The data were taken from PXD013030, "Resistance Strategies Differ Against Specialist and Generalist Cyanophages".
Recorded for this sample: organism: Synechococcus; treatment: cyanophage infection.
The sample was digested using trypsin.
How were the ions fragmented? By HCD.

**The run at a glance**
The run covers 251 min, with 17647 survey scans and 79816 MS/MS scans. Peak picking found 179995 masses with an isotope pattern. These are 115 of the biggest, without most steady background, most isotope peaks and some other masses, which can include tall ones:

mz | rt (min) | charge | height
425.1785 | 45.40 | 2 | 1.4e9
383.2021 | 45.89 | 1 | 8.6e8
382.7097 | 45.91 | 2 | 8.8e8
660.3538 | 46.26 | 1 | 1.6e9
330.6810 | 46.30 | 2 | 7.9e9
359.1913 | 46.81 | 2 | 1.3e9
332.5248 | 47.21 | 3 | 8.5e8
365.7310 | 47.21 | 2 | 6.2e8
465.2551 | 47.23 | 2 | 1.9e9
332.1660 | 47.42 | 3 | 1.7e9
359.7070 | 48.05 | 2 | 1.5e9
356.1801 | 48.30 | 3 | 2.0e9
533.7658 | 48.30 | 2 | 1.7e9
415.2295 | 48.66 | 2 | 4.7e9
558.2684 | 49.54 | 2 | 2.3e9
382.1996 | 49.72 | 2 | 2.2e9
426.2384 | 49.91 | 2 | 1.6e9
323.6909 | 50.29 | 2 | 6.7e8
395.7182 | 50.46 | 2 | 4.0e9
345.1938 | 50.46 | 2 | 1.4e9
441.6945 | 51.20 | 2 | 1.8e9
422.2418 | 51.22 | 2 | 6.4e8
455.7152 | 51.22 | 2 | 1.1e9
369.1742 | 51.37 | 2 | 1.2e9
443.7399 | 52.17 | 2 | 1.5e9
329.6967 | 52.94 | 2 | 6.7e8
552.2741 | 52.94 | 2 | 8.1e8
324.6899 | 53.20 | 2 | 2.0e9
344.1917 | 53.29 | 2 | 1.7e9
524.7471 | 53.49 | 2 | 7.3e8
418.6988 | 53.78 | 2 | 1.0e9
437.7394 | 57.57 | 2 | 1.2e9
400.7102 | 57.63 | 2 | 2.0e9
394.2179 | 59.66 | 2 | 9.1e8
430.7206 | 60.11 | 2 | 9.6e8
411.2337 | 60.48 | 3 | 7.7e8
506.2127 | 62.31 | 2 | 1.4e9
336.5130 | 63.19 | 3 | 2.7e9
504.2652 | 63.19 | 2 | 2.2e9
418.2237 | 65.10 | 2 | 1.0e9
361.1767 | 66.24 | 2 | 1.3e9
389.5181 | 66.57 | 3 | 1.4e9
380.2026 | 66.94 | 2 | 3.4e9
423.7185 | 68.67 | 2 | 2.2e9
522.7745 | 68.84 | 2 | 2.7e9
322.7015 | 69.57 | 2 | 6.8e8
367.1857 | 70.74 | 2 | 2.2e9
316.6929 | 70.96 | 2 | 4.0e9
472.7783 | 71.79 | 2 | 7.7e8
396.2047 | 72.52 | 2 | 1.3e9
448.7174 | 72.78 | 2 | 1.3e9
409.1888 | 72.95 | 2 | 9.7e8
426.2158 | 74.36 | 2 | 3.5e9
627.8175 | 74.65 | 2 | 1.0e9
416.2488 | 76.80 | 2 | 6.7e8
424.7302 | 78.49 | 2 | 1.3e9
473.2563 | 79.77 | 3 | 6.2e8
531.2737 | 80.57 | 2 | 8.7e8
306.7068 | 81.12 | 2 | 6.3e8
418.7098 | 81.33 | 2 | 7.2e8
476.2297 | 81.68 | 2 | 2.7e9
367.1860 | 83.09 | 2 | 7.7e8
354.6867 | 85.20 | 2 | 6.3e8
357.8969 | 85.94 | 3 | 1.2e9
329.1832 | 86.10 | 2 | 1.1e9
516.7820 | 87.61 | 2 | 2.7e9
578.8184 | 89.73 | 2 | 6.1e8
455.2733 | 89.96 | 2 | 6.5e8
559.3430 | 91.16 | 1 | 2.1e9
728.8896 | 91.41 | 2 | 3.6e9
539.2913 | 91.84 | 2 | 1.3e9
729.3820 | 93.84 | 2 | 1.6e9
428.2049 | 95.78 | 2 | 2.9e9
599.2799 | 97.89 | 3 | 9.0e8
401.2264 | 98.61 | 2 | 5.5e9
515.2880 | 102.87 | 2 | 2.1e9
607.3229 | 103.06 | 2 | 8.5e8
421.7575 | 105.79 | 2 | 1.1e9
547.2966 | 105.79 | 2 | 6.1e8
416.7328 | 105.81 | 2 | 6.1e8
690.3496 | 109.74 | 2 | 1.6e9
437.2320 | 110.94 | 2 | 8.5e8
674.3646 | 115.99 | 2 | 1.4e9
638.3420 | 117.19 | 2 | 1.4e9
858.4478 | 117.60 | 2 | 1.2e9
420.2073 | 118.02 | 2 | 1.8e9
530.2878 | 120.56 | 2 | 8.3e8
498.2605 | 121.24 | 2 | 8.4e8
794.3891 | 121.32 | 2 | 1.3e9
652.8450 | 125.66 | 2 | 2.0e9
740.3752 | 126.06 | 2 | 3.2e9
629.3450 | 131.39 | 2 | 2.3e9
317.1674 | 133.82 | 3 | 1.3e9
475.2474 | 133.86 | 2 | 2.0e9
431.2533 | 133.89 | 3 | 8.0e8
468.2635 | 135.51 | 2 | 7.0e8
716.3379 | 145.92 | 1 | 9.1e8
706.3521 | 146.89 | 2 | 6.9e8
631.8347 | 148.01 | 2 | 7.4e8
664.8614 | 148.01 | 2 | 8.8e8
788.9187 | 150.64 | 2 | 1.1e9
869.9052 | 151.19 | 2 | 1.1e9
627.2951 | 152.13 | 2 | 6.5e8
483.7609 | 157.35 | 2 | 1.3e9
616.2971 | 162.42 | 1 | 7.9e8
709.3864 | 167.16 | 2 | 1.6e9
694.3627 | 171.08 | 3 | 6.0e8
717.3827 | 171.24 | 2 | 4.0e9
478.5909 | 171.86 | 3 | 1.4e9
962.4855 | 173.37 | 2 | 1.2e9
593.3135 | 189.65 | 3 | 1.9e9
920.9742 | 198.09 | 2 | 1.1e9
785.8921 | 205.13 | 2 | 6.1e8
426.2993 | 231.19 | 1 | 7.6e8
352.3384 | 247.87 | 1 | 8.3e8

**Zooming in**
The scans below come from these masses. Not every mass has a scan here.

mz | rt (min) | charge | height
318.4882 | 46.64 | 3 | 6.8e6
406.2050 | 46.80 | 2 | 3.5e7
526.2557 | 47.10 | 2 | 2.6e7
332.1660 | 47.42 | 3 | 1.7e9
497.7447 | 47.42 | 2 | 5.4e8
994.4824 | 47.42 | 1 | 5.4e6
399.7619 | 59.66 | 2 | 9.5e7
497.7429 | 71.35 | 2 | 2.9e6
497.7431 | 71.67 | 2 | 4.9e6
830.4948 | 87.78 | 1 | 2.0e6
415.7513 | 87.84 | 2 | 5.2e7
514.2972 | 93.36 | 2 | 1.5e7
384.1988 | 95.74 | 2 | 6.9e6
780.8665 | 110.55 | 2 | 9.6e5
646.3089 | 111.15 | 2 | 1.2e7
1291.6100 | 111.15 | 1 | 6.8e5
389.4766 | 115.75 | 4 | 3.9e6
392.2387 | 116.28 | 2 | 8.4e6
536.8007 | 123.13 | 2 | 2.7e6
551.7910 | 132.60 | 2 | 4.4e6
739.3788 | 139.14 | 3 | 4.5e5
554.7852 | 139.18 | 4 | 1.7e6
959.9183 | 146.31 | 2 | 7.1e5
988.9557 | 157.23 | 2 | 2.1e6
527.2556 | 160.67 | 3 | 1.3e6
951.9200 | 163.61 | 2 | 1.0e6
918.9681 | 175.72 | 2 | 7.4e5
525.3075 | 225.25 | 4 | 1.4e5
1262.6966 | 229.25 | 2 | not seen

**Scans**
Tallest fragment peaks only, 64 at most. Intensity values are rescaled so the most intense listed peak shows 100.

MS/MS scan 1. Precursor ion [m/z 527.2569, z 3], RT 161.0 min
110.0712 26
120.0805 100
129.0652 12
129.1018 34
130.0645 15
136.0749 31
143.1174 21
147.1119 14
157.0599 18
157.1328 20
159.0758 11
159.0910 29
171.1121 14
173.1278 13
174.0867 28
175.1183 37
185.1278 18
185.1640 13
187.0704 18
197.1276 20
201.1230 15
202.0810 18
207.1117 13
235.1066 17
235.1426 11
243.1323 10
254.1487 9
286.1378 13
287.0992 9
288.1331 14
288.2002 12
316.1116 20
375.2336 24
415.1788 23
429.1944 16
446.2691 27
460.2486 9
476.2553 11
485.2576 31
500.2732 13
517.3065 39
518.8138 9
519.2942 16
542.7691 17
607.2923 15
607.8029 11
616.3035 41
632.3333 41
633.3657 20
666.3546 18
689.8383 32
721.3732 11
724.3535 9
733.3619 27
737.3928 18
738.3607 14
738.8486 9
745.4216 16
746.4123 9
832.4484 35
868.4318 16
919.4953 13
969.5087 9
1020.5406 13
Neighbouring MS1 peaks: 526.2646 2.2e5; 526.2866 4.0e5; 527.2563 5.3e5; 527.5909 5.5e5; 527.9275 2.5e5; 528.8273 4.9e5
Shortlist:
1. NSFFDHSLDAASIR (confidence 99%)
Matched peaks:
y1 175.1183
y2 288.2002
y3 375.2336
y4 446.2691
y5 517.3065
y6 632.3333
y7 745.4216
y8 832.4484
y9 969.5087
y9++ 485.2576
y10++ 542.7691
y11++ 616.3035
y12++ 689.8383
b2 202.0810
y9-H2O++ 476.2553
y13-H2O++ 724.3535
a2 174.0867
internal AS 159.0758
internal SL-CO 173.1278
internal DA 187.0704
internal SL 201.1230
internal SF-CO 207.1117
internal SF 235.1066
Imm-H 110.0712
Imm-F 120.0805

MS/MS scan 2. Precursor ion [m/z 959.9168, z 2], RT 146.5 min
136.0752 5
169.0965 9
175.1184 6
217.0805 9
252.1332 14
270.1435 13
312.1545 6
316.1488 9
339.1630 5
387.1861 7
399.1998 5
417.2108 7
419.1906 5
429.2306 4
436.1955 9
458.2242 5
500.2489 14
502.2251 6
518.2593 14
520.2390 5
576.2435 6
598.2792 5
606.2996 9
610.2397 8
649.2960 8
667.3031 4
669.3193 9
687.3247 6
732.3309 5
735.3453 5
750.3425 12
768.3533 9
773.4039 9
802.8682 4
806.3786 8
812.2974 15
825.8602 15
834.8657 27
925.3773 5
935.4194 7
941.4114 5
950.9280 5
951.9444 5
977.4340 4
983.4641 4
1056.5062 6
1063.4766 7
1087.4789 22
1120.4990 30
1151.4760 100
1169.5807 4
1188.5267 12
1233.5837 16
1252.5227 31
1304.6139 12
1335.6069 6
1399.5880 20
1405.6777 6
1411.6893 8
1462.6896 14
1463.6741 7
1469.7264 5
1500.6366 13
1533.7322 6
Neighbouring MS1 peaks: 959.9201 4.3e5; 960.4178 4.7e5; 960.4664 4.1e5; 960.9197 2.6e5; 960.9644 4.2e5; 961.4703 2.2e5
Shortlist:
1. YSPATFTPEISDQM[+15.9949]C[+57.0215]R (confidence 99%)
Matched peaks:
y1 175.1184
y4 610.2397
y6 812.2974
y7 925.3773
y9 1151.4760
y9++ 576.2435
y10 1252.5227
y11 1399.5880
y12 1500.6366
y14++ 834.8657
b4 419.1906
b5 520.2390
b6 667.3031
b7 768.3533
y9-CH4SO 1087.4789
y10-CH4SO 1188.5267
y14-CH4SO++ 802.8682
y14-H2O++ 825.8602
b5-H2O 502.2251
b6-H2O 649.2960
b7-H2O 750.3425
internal PA 169.0965
internal PAT-H2O 252.1332
internal PAT 270.1435
internal PATF 417.2108
internal PATFT 518.2593
Imm-Y 136.0752
Probable second peptide in the scan: SEVAAGTALGQEAEAVM[+15.9949]NR (2+), giving b2 217.0805, b3 316.1488, b4 387.1861, y3 436.1955, b5 458.2242, y5 606.2996, b8 687.3247, y6 735.3453, y7 806.3786, y8 935.4194, y9 1063.4766, y10 1120.4990, y11 1233.5837, y12 1304.6139, y14 1462.6896, y15 1533.7322

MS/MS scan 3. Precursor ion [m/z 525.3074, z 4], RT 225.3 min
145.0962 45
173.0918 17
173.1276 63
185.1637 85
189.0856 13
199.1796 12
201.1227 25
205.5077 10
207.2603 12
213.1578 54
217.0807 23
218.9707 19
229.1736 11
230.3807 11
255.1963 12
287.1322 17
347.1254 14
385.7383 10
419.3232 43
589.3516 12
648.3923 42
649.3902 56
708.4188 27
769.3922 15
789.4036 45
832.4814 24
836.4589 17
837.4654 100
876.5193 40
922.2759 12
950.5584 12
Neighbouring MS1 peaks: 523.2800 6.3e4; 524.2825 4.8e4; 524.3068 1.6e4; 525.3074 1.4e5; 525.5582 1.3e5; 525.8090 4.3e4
Shortlist: unidentified

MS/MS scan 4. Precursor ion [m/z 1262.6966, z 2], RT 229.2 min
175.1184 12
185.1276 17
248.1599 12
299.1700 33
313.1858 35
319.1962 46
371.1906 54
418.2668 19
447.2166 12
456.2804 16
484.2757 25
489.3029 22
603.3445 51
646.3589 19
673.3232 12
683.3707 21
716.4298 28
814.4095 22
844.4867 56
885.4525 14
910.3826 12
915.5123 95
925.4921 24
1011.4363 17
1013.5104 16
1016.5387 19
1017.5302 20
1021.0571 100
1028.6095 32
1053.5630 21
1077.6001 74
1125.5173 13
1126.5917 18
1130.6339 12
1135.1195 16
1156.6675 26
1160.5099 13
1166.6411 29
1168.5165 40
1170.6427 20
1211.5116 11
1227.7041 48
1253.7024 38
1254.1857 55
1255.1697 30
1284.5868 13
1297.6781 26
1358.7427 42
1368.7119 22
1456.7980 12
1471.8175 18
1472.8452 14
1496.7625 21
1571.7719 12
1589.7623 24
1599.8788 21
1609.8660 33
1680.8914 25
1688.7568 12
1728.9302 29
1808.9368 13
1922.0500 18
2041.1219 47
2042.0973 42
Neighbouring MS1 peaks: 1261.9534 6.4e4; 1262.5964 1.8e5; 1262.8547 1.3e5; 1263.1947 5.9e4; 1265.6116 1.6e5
Shortlist:
1. AIADLPSKEQLMAQIAGAINAVATK (confidence 99%)
Matched peaks:
y2 248.1599
y3 319.1962
y4 418.2668
y5 489.3029
y6 603.3445
y7 716.4298
y9 844.4867
y10 915.5123
y11 1028.6095
y12 1156.6675
y13 1227.7041
y14 1358.7427
y15 1471.8175
y16 1599.8788
y17 1728.9302
y20 2041.1219
y20++ 1021.0571
y21++ 1077.6001
y22++ 1135.1195
y23++ 1170.6427
b2 185.1276
b4 371.1906
b5 484.2757
b9 925.4921
b10 1053.5630
b11 1166.6411
b12 1297.6781
b13 1368.7119
b14 1496.7625
b15 1609.8660
b16 1680.8914
b18 1808.9368
b19 1922.0500
y22-NH3++ 1126.5917
a5 456.2804
precursor-H2O++ 1253.7024
precursor-NH3++ 1254.1857
internal AIN 299.1700
internal PSK 313.1858
internal PSKEQL 683.3707

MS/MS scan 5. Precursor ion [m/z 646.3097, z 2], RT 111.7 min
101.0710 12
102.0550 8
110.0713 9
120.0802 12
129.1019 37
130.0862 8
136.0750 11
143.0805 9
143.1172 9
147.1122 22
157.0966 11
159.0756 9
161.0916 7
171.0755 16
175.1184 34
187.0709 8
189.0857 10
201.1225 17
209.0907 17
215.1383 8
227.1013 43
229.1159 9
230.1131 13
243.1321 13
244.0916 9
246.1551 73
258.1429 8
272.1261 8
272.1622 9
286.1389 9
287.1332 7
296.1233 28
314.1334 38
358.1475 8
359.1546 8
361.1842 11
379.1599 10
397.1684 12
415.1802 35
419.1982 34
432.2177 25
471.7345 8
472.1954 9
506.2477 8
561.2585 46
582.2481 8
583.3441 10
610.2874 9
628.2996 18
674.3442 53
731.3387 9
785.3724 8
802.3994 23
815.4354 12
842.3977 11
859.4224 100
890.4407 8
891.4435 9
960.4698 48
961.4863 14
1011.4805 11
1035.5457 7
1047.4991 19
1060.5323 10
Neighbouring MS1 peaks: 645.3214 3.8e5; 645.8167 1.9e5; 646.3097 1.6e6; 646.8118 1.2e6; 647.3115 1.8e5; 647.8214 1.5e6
Shortlist:
1. [+42.0106]-TTSTGQLEADAR (confidence 99%)
Matched peaks:
y1 175.1184
y2 246.1551
y3 361.1842
y4 432.2177
y5 561.2585
y6 674.3442
y7 802.3994
y8 859.4224
y9 960.4698
y10 1047.4991
y7-NH3 785.3724
y9-H2O++ 471.7345
b2-H2O 227.1013
b3-H2O 314.1334
b4-H2O 415.1802
internal TG 159.0756
internal TS-CO 161.0916
internal TS-H2O 171.0755
internal AD 187.0709
internal TS 189.0857
internal LE-CO 215.1383
internal LE 243.1321
internal TGQ 287.1332
Imm-Q 101.0710
Imm-E 102.0550

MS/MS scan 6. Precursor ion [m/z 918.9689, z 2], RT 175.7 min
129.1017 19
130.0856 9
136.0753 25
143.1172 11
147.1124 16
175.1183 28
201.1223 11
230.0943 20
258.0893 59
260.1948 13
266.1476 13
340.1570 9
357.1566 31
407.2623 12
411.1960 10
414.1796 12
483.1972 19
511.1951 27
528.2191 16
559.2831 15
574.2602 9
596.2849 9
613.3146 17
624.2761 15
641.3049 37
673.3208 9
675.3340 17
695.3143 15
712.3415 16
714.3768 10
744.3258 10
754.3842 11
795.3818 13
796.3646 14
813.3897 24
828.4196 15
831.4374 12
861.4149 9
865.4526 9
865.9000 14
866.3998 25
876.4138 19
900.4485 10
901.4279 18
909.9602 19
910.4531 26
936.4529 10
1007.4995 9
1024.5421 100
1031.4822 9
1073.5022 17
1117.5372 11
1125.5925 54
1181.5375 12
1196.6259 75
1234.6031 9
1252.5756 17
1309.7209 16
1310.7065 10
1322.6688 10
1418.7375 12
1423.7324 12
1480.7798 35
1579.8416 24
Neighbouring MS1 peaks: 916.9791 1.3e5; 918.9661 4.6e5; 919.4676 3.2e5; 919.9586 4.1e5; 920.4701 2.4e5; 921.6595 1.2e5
Shortlist:
1. PC[+57.0215]VGNLATPVNSGYFIK (confidence 99%)
Matched peaks:
y1 147.1124
y2 260.1948
y3 407.2623
y6 714.3768
y7 828.4196
y9 1024.5421
y10 1125.5925
y11 1196.6259
y12 1309.7209
y13 1423.7324
y14 1480.7798
y15 1579.8416
b2 258.0893
b3 357.1566
b4 414.1796
b5 528.2191
b6 641.3049
b7 712.3415
b8 813.3897
b9 910.4531
y1-H2O 129.1017
y1-NH3 130.0856
y9-NH3 1007.4995
b5-NH3 511.1951
b6-NH3 624.2761
b7-NH3 695.3143
b8-H2O 795.3818
b8-NH3 796.3646
a2 230.0943
a6 613.3146
precursor-H2O++ 909.9602
Imm-Y 136.0753

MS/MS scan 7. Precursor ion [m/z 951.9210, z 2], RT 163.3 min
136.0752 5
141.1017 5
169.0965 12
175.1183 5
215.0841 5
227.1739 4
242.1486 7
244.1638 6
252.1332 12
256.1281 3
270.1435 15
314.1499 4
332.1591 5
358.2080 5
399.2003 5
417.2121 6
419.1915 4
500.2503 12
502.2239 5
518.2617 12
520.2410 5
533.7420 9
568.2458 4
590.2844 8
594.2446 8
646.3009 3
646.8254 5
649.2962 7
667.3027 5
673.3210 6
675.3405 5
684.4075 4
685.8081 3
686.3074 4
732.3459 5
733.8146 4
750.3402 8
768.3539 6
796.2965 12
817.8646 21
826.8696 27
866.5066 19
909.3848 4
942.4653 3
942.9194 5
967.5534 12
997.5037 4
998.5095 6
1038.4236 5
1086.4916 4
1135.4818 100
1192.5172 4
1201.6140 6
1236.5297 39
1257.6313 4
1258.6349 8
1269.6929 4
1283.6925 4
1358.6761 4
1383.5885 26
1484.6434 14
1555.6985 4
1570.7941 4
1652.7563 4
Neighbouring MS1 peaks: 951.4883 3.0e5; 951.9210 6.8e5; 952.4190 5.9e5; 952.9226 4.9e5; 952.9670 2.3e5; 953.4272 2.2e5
Against scan 2, this peptide measures about 15.99 Da lighter. Shared peaks include scan 2's b4, b5, b6, b7 and y1. Moved by the same mass, divided by the ion's charge: that scan's y4 to 594.2446, y6 to 796.2965, y7 to 909.3848, y9 to 1135.4818, y9++ to 568.2458.
Shortlist:
1. YSPATFTPEISDQMC[+57.0215]R (confidence 99%)
Matched peaks:
y1 175.1183
y4 594.2446
y6 796.2965
y7 909.3848
y8 1038.4236
y9 1135.4818
y9++ 568.2458
y10 1236.5297
y11 1383.5885
y12 1484.6434
y13 1555.6985
y14 1652.7563
y14++ 826.8696
b4 419.1915
b5 520.2410
b6 667.3027
b7 768.3539
y12-H2O++ 733.8146
y14-H2O++ 817.8646
b5-H2O 502.2239
b6-H2O 649.2962
b7-H2O 750.3402
precursor-H2O++ 942.9194
internal PA-CO 141.1017
internal PA 169.0965
internal PAT-H2O 252.1332
internal SPA 256.1281
internal PAT 270.1435
internal PATF 417.2121
internal PATFT 518.2617
Imm-Y 136.0752

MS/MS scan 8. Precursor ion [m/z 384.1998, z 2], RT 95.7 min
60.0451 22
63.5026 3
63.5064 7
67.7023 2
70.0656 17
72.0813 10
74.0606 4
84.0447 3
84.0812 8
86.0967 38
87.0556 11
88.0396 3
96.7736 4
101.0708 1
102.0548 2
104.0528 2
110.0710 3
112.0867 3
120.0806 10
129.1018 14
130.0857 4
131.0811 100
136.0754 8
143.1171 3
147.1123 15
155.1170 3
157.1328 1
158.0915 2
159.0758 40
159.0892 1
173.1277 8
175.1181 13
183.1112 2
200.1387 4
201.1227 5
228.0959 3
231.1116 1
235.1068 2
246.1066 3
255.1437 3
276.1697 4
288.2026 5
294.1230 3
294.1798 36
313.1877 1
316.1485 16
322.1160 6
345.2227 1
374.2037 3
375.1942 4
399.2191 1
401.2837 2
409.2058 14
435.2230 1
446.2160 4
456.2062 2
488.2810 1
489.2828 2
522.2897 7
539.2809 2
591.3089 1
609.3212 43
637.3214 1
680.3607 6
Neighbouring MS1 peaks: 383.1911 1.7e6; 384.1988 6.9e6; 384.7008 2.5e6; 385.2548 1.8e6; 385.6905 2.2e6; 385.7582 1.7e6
Shortlist:
1. SASLDFK (confidence 99%)
Matched peaks:
y1 147.1123
y2 294.1798
y3 409.2058
y4 522.2897
y5 609.3212
y6 680.3607
b2 159.0758
b3 246.1066
y1-H2O 129.1018
y1-NH3 130.0857
y2-H2O 276.1697
y5-H2O 591.3089
b3-H2O 228.0959
b5-H2O 456.2062
a1 60.0451
a2 131.0811
precursor-H2O++ 375.1942
internal SL-CO 173.1277
internal SL-H2O 183.1112
internal SL 201.1227
internal SLD 316.1485
Imm-K-NH3 84.0812
Imm-L/I 86.0967
Imm-D 88.0396
Imm-F 120.0806

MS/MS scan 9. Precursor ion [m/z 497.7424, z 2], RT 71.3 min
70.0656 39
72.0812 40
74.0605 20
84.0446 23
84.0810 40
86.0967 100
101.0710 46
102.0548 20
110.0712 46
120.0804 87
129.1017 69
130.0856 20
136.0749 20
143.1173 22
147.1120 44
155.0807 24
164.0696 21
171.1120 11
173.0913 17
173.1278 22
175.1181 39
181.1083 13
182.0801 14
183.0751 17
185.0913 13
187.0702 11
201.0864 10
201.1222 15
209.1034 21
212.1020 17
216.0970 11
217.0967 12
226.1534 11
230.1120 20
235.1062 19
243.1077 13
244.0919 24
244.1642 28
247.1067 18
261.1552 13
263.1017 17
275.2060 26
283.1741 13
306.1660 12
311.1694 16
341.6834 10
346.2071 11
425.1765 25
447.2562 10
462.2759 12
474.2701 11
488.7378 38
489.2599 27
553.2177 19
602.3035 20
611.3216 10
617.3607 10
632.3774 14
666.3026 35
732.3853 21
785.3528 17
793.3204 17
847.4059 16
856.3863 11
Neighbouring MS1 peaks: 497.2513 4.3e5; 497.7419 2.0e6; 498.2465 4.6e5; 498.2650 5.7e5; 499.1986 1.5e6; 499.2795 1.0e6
Shortlist:
1. GATVIM[+15.9949]AC[+57.0215]R (confidence 99%)
Matched peaks:
y1 175.1181
y4 553.2177
y5 666.3026
b3 230.1120
y5-CH4SO 602.3035
b3-H2O 212.1020
b4-H2O 311.1694
a2 101.0710
precursor-H2O++ 488.7378
Imm-V 72.0812
Imm-T 74.0605
Imm-L/I 86.0967

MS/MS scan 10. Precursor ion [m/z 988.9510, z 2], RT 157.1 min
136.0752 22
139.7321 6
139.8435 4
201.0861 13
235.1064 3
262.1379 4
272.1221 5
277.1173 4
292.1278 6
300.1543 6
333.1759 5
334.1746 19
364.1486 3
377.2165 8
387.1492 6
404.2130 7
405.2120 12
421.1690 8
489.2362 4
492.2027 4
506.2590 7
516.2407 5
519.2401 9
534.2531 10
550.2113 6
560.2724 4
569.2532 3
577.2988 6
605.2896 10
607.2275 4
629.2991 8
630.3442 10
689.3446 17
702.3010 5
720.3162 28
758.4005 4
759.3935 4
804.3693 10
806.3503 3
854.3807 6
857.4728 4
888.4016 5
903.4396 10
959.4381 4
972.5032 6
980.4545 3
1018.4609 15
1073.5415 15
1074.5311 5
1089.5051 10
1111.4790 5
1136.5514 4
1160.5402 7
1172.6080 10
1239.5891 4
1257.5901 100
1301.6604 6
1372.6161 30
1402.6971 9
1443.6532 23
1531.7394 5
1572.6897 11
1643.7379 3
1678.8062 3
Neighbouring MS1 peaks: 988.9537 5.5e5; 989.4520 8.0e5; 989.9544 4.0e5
Shortlist:
1. LGYAEADPAADVDGLDAADK (confidence 99%)
Matched peaks:
y2 262.1379
y3 333.1759
y4 404.2130
y5 519.2401
y7 689.3446
y8 804.3693
y9 903.4396
y10 1018.4609
y11 1089.5051
y12 1160.5402
y13 1257.5901
y13++ 629.2991
y14 1372.6161
y15 1443.6532
y16 1572.6897
y17 1643.7379
b3 334.1746
b4 405.2120
b5 534.2531
b6 605.2896
b7 720.3162
b9 888.4016
b10 959.4381
y13-H2O 1239.5891
b5-H2O 516.2407
b7-H2O 702.3010
a4 377.2165
a5 506.2590
a6 577.2988
internal AE 201.0861
internal YA 235.1064
internal AEA 272.1221
internal GYA 292.1278
internal LDA 300.1543
internal YAE 364.1486
internal AEAD 387.1492
internal GYAE 421.1690
internal PAADVD 569.2532
Imm-Y 136.0752

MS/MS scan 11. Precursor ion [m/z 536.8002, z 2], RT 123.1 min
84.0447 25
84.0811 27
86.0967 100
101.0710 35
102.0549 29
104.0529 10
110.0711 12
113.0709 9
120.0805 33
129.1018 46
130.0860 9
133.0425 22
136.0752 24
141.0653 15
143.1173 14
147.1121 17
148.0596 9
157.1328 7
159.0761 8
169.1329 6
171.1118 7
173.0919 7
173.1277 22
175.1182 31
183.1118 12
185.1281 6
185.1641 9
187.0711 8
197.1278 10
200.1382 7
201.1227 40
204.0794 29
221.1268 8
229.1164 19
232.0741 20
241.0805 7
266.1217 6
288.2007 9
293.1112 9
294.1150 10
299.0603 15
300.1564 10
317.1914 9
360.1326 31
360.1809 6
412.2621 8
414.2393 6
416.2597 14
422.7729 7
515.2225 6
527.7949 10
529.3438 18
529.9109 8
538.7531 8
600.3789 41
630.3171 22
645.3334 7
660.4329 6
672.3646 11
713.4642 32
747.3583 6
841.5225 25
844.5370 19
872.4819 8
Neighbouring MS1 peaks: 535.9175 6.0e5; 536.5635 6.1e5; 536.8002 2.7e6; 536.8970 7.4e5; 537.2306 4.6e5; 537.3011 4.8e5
Shortlist:
1. C[+57.0215]AQLALVAAR (confidence 99%)
Matched peaks:
y1 175.1182
y3 317.1914
y4 416.2597
y5 529.3438
y6 600.3789
y7 713.4642
y8 841.5225
b2 232.0741
b3 360.1326
a1 133.0425
a2 204.0794
precursor-H2O++ 527.7949
Imm-Q-NH3 84.0447
Imm-L/I 86.0967
Imm-Q 101.0710

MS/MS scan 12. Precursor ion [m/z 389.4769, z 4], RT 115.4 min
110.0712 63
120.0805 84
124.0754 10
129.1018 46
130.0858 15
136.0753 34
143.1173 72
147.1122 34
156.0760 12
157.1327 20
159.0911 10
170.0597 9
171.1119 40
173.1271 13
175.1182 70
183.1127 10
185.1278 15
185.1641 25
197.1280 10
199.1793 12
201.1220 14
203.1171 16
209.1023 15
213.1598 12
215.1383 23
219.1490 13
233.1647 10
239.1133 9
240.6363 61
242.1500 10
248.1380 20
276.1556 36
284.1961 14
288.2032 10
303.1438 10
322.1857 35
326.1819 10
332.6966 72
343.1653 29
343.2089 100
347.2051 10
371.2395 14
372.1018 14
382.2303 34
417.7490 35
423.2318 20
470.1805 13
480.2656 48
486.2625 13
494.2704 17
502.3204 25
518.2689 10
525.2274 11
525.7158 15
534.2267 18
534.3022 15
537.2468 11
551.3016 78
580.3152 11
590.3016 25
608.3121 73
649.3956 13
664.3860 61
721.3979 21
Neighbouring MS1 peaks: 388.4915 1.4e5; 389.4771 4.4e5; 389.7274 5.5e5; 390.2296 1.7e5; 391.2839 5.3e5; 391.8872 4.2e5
Shortlist:
1. AIHTAGGLAVLAHPAR (confidence 99%)
Matched peaks:
y1 175.1182
y3 343.2089
y4 480.2656
y4++ 240.6363
y6 664.3860
y6++ 332.6966
y7++ 382.2303
y8++ 417.7490
b2 185.1278
b3 322.1857
b4 423.2318
b5 494.2704
b7 608.3121
b8 721.3979
y3-NH3 326.1819
b4-H2O++ 203.1171
b7-H2O 590.3016
a2 157.1327
a7 580.3152
internal GL-CO 143.1173
internal GL 171.1119
internal VL-CO 185.1641
internal AH 209.1023
internal VL 213.1598
internal HT 239.1133
internal GLA 242.1500
internal LAV 284.1961
Imm-H 110.0712

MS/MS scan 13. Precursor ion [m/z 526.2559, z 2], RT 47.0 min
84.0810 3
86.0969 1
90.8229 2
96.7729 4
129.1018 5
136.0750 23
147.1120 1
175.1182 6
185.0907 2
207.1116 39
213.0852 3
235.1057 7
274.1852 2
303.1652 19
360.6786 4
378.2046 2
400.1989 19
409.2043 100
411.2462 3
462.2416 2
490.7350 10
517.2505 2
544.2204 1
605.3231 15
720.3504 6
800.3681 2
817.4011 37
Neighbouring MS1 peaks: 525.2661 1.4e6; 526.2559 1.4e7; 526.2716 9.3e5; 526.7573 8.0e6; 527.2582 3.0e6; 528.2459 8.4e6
Shortlist:
1. AYPDH[+57.0215]HVR (confidence 70%)
Matched peaks:
y1 175.1182
y2 274.1852
y3 411.2462
y4 605.3231
y4++ 303.1652
y5 720.3504
y5++ 360.6786
y6 817.4011
y6++ 409.2043
y7++ 490.7350
b2 235.1057
y6-NH3 800.3681
y6-H2O++ 400.1989
a2 207.1116
precursor-H2O++ 517.2505
internal PD-CO 185.0907
internal PD 213.0852
internal PDH[+57.0215]H 544.2204
Imm-Y 136.0750

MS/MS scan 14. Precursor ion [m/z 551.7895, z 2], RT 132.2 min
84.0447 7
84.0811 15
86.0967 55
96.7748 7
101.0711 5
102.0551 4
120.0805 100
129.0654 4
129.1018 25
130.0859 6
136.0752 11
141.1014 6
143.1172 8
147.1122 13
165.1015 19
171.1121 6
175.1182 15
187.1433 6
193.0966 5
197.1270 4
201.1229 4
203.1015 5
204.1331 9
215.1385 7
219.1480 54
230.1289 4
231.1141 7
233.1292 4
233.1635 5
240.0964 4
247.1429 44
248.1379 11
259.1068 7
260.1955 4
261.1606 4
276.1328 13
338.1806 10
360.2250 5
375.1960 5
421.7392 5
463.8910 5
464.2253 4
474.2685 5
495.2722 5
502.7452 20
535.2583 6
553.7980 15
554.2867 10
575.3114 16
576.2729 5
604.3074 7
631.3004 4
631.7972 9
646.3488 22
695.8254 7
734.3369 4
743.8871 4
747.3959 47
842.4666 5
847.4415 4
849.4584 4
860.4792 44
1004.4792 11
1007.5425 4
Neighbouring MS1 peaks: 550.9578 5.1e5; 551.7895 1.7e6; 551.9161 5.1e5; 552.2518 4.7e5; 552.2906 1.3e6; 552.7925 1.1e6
Shortlist: not identified

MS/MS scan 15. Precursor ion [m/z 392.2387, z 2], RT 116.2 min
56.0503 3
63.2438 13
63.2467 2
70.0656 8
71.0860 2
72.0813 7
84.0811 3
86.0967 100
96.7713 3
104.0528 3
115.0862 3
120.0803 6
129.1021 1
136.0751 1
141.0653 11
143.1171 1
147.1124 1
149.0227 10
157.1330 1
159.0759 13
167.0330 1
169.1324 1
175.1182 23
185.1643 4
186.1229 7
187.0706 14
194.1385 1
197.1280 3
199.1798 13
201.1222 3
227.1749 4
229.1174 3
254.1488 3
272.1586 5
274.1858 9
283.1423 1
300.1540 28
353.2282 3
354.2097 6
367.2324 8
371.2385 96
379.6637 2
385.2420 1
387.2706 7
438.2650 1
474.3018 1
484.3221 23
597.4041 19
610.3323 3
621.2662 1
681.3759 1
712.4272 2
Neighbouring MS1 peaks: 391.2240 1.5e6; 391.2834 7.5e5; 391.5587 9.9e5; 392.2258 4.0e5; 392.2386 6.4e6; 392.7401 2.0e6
Shortlist:
1. ADLIPVR (confidence 99%)
Matched peaks:
y1 175.1182
y2 274.1858
y3 371.2385
y4 484.3221
y5 597.4041
y6 712.4272
b2 187.0706
b3 300.1540
y3-H2O 353.2282
y3-NH3 354.2097
a2 159.0759
a3 272.1586
internal PV-CO 169.1324
internal PV 197.1280
internal LI-CO 199.1798
internal DL-CO 201.1222
internal LI 227.1749
internal DL 229.1174
Imm-P 70.0656
Imm-V 72.0813
Imm-L/I 86.0967

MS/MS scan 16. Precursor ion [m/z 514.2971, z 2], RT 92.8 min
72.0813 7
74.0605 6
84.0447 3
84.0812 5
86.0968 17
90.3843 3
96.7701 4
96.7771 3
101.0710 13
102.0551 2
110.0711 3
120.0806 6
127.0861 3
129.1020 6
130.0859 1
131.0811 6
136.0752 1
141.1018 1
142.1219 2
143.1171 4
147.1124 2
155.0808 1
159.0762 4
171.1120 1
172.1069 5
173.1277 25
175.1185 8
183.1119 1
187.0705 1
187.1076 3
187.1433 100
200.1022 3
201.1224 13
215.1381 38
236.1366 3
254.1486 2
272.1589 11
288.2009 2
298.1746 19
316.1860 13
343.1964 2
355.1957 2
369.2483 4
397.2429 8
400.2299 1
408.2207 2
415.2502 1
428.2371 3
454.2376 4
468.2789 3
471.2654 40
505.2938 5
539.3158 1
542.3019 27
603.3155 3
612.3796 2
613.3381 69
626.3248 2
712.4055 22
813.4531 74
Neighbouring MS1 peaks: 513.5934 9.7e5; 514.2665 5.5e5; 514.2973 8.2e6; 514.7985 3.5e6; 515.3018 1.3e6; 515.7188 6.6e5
Shortlist:
1. TITVAAPGAAR (confidence 99%)
Matched peaks:
y1 175.1185
y5 471.2654
y5++ 236.1366
y6 542.3019
y7 613.3381
y8 712.4055
y9 813.4531
b2 215.1381
b3 316.1860
b4 415.2502
y5-NH3 454.2376
b3-H2O 298.1746
b4-H2O 397.2429
b5-H2O 468.2789
b6-H2O 539.3158
a1 74.0605
a2 187.1433
precursor-H2O++ 505.2938
internal PG-CO 127.0861
internal VA-CO 143.1171
internal PG 155.0808
internal VA 171.1120
internal TV-CO 173.1277
internal TV-H2O 183.1119
internal GAA 200.1022
internal TV 201.1224
internal TVA-H2O 254.1486
internal TVA 272.1589
internal TVAA 343.1964
Imm-V 72.0813
Imm-L/I 86.0968

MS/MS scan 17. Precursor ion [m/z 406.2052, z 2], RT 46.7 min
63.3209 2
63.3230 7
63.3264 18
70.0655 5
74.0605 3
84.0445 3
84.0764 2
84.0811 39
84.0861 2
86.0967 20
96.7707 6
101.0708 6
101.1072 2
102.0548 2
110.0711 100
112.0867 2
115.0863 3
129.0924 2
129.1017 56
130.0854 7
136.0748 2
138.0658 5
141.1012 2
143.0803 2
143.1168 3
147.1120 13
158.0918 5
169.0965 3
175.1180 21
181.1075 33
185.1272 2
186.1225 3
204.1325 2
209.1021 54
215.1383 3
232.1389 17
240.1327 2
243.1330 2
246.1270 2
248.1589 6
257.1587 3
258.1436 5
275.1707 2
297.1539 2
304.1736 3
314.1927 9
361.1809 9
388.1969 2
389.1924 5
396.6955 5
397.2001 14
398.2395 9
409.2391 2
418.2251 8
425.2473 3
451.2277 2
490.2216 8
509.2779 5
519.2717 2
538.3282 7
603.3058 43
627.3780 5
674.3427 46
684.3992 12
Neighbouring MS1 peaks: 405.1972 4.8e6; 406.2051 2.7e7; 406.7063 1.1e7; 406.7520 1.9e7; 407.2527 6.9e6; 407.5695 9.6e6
Shortlist:
1. HALEEGR (confidence 99%)
Matched peaks:
y1 175.1180
y2 232.1389
y3 361.1809
y4 490.2216
y5 603.3058
y6 674.3427
b2 209.1021
b4 451.2277
y1-NH3 158.0918
b3-H2O 304.1736
a2 181.1075
precursor-H2O++ 397.2001
internal AL 185.1272
internal LE-CO 215.1383
internal LE 243.1330
Imm-E-H2O 84.0445
Imm-L/I 86.0967
Imm-E 102.0548
Imm-H 110.0711
Imm-R-NH3 112.0867
Probable second peptide in the scan: KGPAAIQK (2+), giving y1 147.1120, b2 186.1225, y2 275.1707, b5 425.2473, b6 538.3282, y6 627.3780, y7 684.3992

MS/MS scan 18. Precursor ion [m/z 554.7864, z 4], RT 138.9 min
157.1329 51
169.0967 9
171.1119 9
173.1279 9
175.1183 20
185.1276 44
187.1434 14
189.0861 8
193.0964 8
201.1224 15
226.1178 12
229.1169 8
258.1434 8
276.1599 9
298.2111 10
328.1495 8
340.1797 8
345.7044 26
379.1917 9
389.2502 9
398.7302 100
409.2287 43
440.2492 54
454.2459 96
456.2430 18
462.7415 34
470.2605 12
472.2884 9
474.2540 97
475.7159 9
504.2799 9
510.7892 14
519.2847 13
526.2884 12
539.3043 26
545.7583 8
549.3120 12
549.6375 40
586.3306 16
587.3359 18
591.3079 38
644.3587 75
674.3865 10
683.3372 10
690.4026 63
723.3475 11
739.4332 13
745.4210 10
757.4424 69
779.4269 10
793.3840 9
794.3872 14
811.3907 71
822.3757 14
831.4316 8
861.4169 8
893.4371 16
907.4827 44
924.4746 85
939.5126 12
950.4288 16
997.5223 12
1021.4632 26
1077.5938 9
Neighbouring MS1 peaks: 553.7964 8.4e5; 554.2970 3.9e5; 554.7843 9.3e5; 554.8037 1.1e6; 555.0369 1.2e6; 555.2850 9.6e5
Shortlist:
1. AGIHNDVDAGAVVSGYPAIPHR (confidence 90%)
Matched peaks:
y1 175.1183
y3 409.2287
y6 690.4026
y6++ 345.7044
y9 997.5223
b8 822.3757
b10 950.4288
b10++ 475.7159
b11 1021.4632

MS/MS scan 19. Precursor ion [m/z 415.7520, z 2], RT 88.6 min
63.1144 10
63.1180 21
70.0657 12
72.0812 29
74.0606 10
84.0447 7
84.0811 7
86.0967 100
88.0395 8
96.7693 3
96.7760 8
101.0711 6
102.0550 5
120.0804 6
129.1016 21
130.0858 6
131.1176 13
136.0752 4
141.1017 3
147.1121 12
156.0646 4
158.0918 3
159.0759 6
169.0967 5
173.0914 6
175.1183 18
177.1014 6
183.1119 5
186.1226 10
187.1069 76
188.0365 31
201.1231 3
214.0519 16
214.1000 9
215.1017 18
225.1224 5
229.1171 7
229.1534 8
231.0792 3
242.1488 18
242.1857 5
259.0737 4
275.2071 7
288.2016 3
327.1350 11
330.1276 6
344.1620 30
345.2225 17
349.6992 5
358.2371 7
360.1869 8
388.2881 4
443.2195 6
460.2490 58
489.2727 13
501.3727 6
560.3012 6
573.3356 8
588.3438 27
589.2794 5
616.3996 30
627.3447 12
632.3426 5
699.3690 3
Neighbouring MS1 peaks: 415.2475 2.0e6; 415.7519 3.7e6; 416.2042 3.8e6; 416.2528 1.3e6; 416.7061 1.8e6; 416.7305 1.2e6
Shortlist:
1. DVDLLKK (confidence 99%)
Matched peaks:
y1 147.1121
y2 275.2071
y3 388.2881
y4 501.3727
y5 616.3996
y6++ 358.2371
b2 215.1017
b3 330.1276
y1-H2O 129.1016
y1-NH3 130.0858
a1 88.0395
a2 187.1069
Imm-V 72.0812
Imm-K-NH3 84.0811
Imm-L/I 86.0967

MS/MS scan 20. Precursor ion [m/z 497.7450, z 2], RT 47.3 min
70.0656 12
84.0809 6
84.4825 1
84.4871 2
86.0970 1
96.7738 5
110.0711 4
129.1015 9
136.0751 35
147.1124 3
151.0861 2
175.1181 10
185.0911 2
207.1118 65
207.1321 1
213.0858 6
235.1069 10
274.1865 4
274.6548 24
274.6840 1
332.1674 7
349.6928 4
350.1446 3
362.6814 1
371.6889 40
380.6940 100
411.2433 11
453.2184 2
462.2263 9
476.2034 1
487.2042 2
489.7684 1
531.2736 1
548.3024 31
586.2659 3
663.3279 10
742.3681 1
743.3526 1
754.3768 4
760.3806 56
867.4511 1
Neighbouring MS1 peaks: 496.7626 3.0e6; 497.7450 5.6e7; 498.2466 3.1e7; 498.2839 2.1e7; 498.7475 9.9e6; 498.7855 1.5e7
Shortlist:
1. AYPDHHVR (confidence 99%)
Matched peaks:
y1 175.1181
y2 274.1865
y3 411.2433
y4 548.3024
y4++ 274.6548
y5 663.3279
y5++ 332.1674
y6 760.3806
y6++ 380.6940
y7++ 462.2263
b2 235.1069
y4-NH3 531.2736
y6-H2O 742.3681
y6-NH3 743.3526
y6-H2O++ 371.6889
y7-H2O++ 453.2184
a2 207.1118
internal PD-CO 185.0911
internal PD 213.0858
internal PDH 350.1446
internal PDHH 487.2042
internal PDHHV 586.2659
Imm-P 70.0656
Imm-H 110.0711
Imm-Y 136.0751

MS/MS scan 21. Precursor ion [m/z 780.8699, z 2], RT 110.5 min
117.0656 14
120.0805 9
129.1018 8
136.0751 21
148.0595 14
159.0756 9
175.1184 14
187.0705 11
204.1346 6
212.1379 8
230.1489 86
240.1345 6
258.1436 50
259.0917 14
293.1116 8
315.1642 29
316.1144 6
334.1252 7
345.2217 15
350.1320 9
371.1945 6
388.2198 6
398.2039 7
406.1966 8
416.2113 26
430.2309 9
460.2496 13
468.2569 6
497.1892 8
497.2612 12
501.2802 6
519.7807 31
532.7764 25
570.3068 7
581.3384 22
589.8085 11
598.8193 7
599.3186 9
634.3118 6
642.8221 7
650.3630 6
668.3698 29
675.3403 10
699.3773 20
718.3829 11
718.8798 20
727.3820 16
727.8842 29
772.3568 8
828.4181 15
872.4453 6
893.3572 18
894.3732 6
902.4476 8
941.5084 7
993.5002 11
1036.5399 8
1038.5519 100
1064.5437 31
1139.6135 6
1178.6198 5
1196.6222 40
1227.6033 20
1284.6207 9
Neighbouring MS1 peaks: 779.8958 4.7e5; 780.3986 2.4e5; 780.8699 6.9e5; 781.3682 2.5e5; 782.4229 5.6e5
Shortlist:
1. RPDVISPGGNAYGEE (confidence 99%)
Matched peaks:
y1 148.0595
y3 334.1252
y4 497.1892
y9 893.3572
b4 468.2569
b5 581.3384
b6 668.3698
b10 993.5002
b10++ 497.2612
b11 1064.5437
b11++ 532.7764
b12 1227.6033
b13 1284.6207
b13++ 642.8221
y2-H2O 259.0917
y3-H2O 316.1144
b6-H2O 650.3630
b13-NH3++ 634.3118
precursor-NH3++ 772.3568
internal YGE 350.1320
Imm-Y 136.0751

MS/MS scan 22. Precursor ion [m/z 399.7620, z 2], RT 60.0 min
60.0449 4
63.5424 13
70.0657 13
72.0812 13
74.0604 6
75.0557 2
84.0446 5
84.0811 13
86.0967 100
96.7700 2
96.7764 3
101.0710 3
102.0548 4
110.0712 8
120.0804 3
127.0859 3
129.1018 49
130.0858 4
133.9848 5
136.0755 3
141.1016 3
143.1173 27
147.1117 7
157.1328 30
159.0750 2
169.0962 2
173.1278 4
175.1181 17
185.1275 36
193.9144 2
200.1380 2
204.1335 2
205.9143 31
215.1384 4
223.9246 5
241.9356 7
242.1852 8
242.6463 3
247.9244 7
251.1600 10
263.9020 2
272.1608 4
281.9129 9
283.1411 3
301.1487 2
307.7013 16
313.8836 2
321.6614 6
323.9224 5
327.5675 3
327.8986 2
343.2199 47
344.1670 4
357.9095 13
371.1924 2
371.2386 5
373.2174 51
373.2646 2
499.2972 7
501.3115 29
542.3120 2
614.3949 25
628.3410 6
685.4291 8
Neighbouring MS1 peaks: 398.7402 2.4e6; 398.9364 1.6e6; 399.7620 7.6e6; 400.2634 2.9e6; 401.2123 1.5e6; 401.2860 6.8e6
Shortlist:
1. IAIKPTR (confidence 99%)
Matched peaks:
y1 175.1181
y3 373.2174
y4 501.3115
y4++ 251.1600
y5 614.3949
y5++ 307.7013
y6 685.4291
y6++ 343.2199
b2 185.1275
y4-NH3++ 242.6463
a2 157.1328
internal IK 242.1852
Imm-P 70.0657
Imm-T 74.0604
Imm-K-NH3 84.0811
Imm-L/I 86.0967

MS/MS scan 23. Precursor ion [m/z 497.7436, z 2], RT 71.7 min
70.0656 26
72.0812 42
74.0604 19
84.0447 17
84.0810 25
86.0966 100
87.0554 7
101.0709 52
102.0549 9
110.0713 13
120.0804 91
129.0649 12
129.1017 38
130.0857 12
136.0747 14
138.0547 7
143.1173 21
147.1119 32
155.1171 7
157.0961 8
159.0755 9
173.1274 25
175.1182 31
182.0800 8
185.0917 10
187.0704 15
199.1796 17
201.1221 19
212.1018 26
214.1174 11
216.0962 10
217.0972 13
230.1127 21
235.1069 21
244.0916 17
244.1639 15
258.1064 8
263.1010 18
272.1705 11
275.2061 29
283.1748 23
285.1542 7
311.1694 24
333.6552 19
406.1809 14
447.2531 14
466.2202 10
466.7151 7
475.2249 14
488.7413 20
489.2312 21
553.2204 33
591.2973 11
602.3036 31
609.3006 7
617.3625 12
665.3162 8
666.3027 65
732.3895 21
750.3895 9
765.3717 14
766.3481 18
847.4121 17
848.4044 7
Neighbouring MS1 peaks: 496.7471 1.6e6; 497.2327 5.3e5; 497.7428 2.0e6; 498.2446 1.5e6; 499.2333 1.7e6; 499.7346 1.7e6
The same precursor as scan 9 and at about the same time. The peaks in common include that scan's b3, y1, y4 and y5.
Shortlist:
1. GATVIM[+15.9949]AC[+57.0215]R (confidence 99%)
Matched peaks:
y1 175.1182
y3 406.1809
y4 553.2204
y5 666.3027
y5++ 333.6552
y6 765.3717
b2 129.0649
b3 230.1127
y5-CH4SO 602.3036
y7-H2O 848.4044
b3-H2O 212.1018
b4-H2O 311.1694
a2 101.0709
precursor-H2O++ 488.7413
precursor-NH3++ 489.2312
Imm-V 72.0812
Imm-T 74.0604
Imm-L/I 86.0966

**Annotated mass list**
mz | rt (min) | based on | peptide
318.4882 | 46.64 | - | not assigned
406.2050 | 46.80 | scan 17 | HALEEGR
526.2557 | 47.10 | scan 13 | AYPDH[+57.0215]HVR (uncertain)
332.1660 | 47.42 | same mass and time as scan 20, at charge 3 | AYPDHHVR
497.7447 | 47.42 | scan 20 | AYPDHHVR
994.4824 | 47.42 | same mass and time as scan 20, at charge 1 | AYPDHHVR
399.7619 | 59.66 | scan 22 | IAIKPTR
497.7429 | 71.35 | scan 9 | GATVIM[+15.9949]AC[+57.0215]R
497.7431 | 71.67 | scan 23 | GATVIM[+15.9949]AC[+57.0215]R
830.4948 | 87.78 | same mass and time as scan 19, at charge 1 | DVDLLKK
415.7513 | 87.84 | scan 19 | DVDLLKK
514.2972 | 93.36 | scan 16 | TITVAAPGAAR
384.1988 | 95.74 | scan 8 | SASLDFK
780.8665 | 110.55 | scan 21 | RPDVISPGGNAYGEE
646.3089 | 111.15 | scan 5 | [+42.0106]-TTSTGQLEADAR
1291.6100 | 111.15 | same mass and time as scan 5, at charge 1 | [+42.0106]-TTSTGQLEADAR
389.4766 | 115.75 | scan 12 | AIHTAGGLAVLAHPAR
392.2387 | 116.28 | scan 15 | ADLIPVR
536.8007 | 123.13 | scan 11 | C[+57.0215]AQLALVAAR
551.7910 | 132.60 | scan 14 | not assigned
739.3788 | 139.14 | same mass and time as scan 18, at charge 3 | AGIHNDVDAGAVVSGYPAIPHR
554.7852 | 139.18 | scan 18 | AGIHNDVDAGAVVSGYPAIPHR
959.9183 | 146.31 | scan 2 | YSPATFTPEISDQM[+15.9949]C[+57.0215]R
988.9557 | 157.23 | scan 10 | LGYAEADPAADVDGLDAADK
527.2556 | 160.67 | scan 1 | NSFFDHSLDAASIR
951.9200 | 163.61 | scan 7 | YSPATFTPEISDQMC[+57.0215]R
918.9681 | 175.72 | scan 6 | PC[+57.0215]VGNLATPVNSGYFIK
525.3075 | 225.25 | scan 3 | not assigned
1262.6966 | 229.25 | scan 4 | AIADLPSKEQLMAQIAGAINAVATK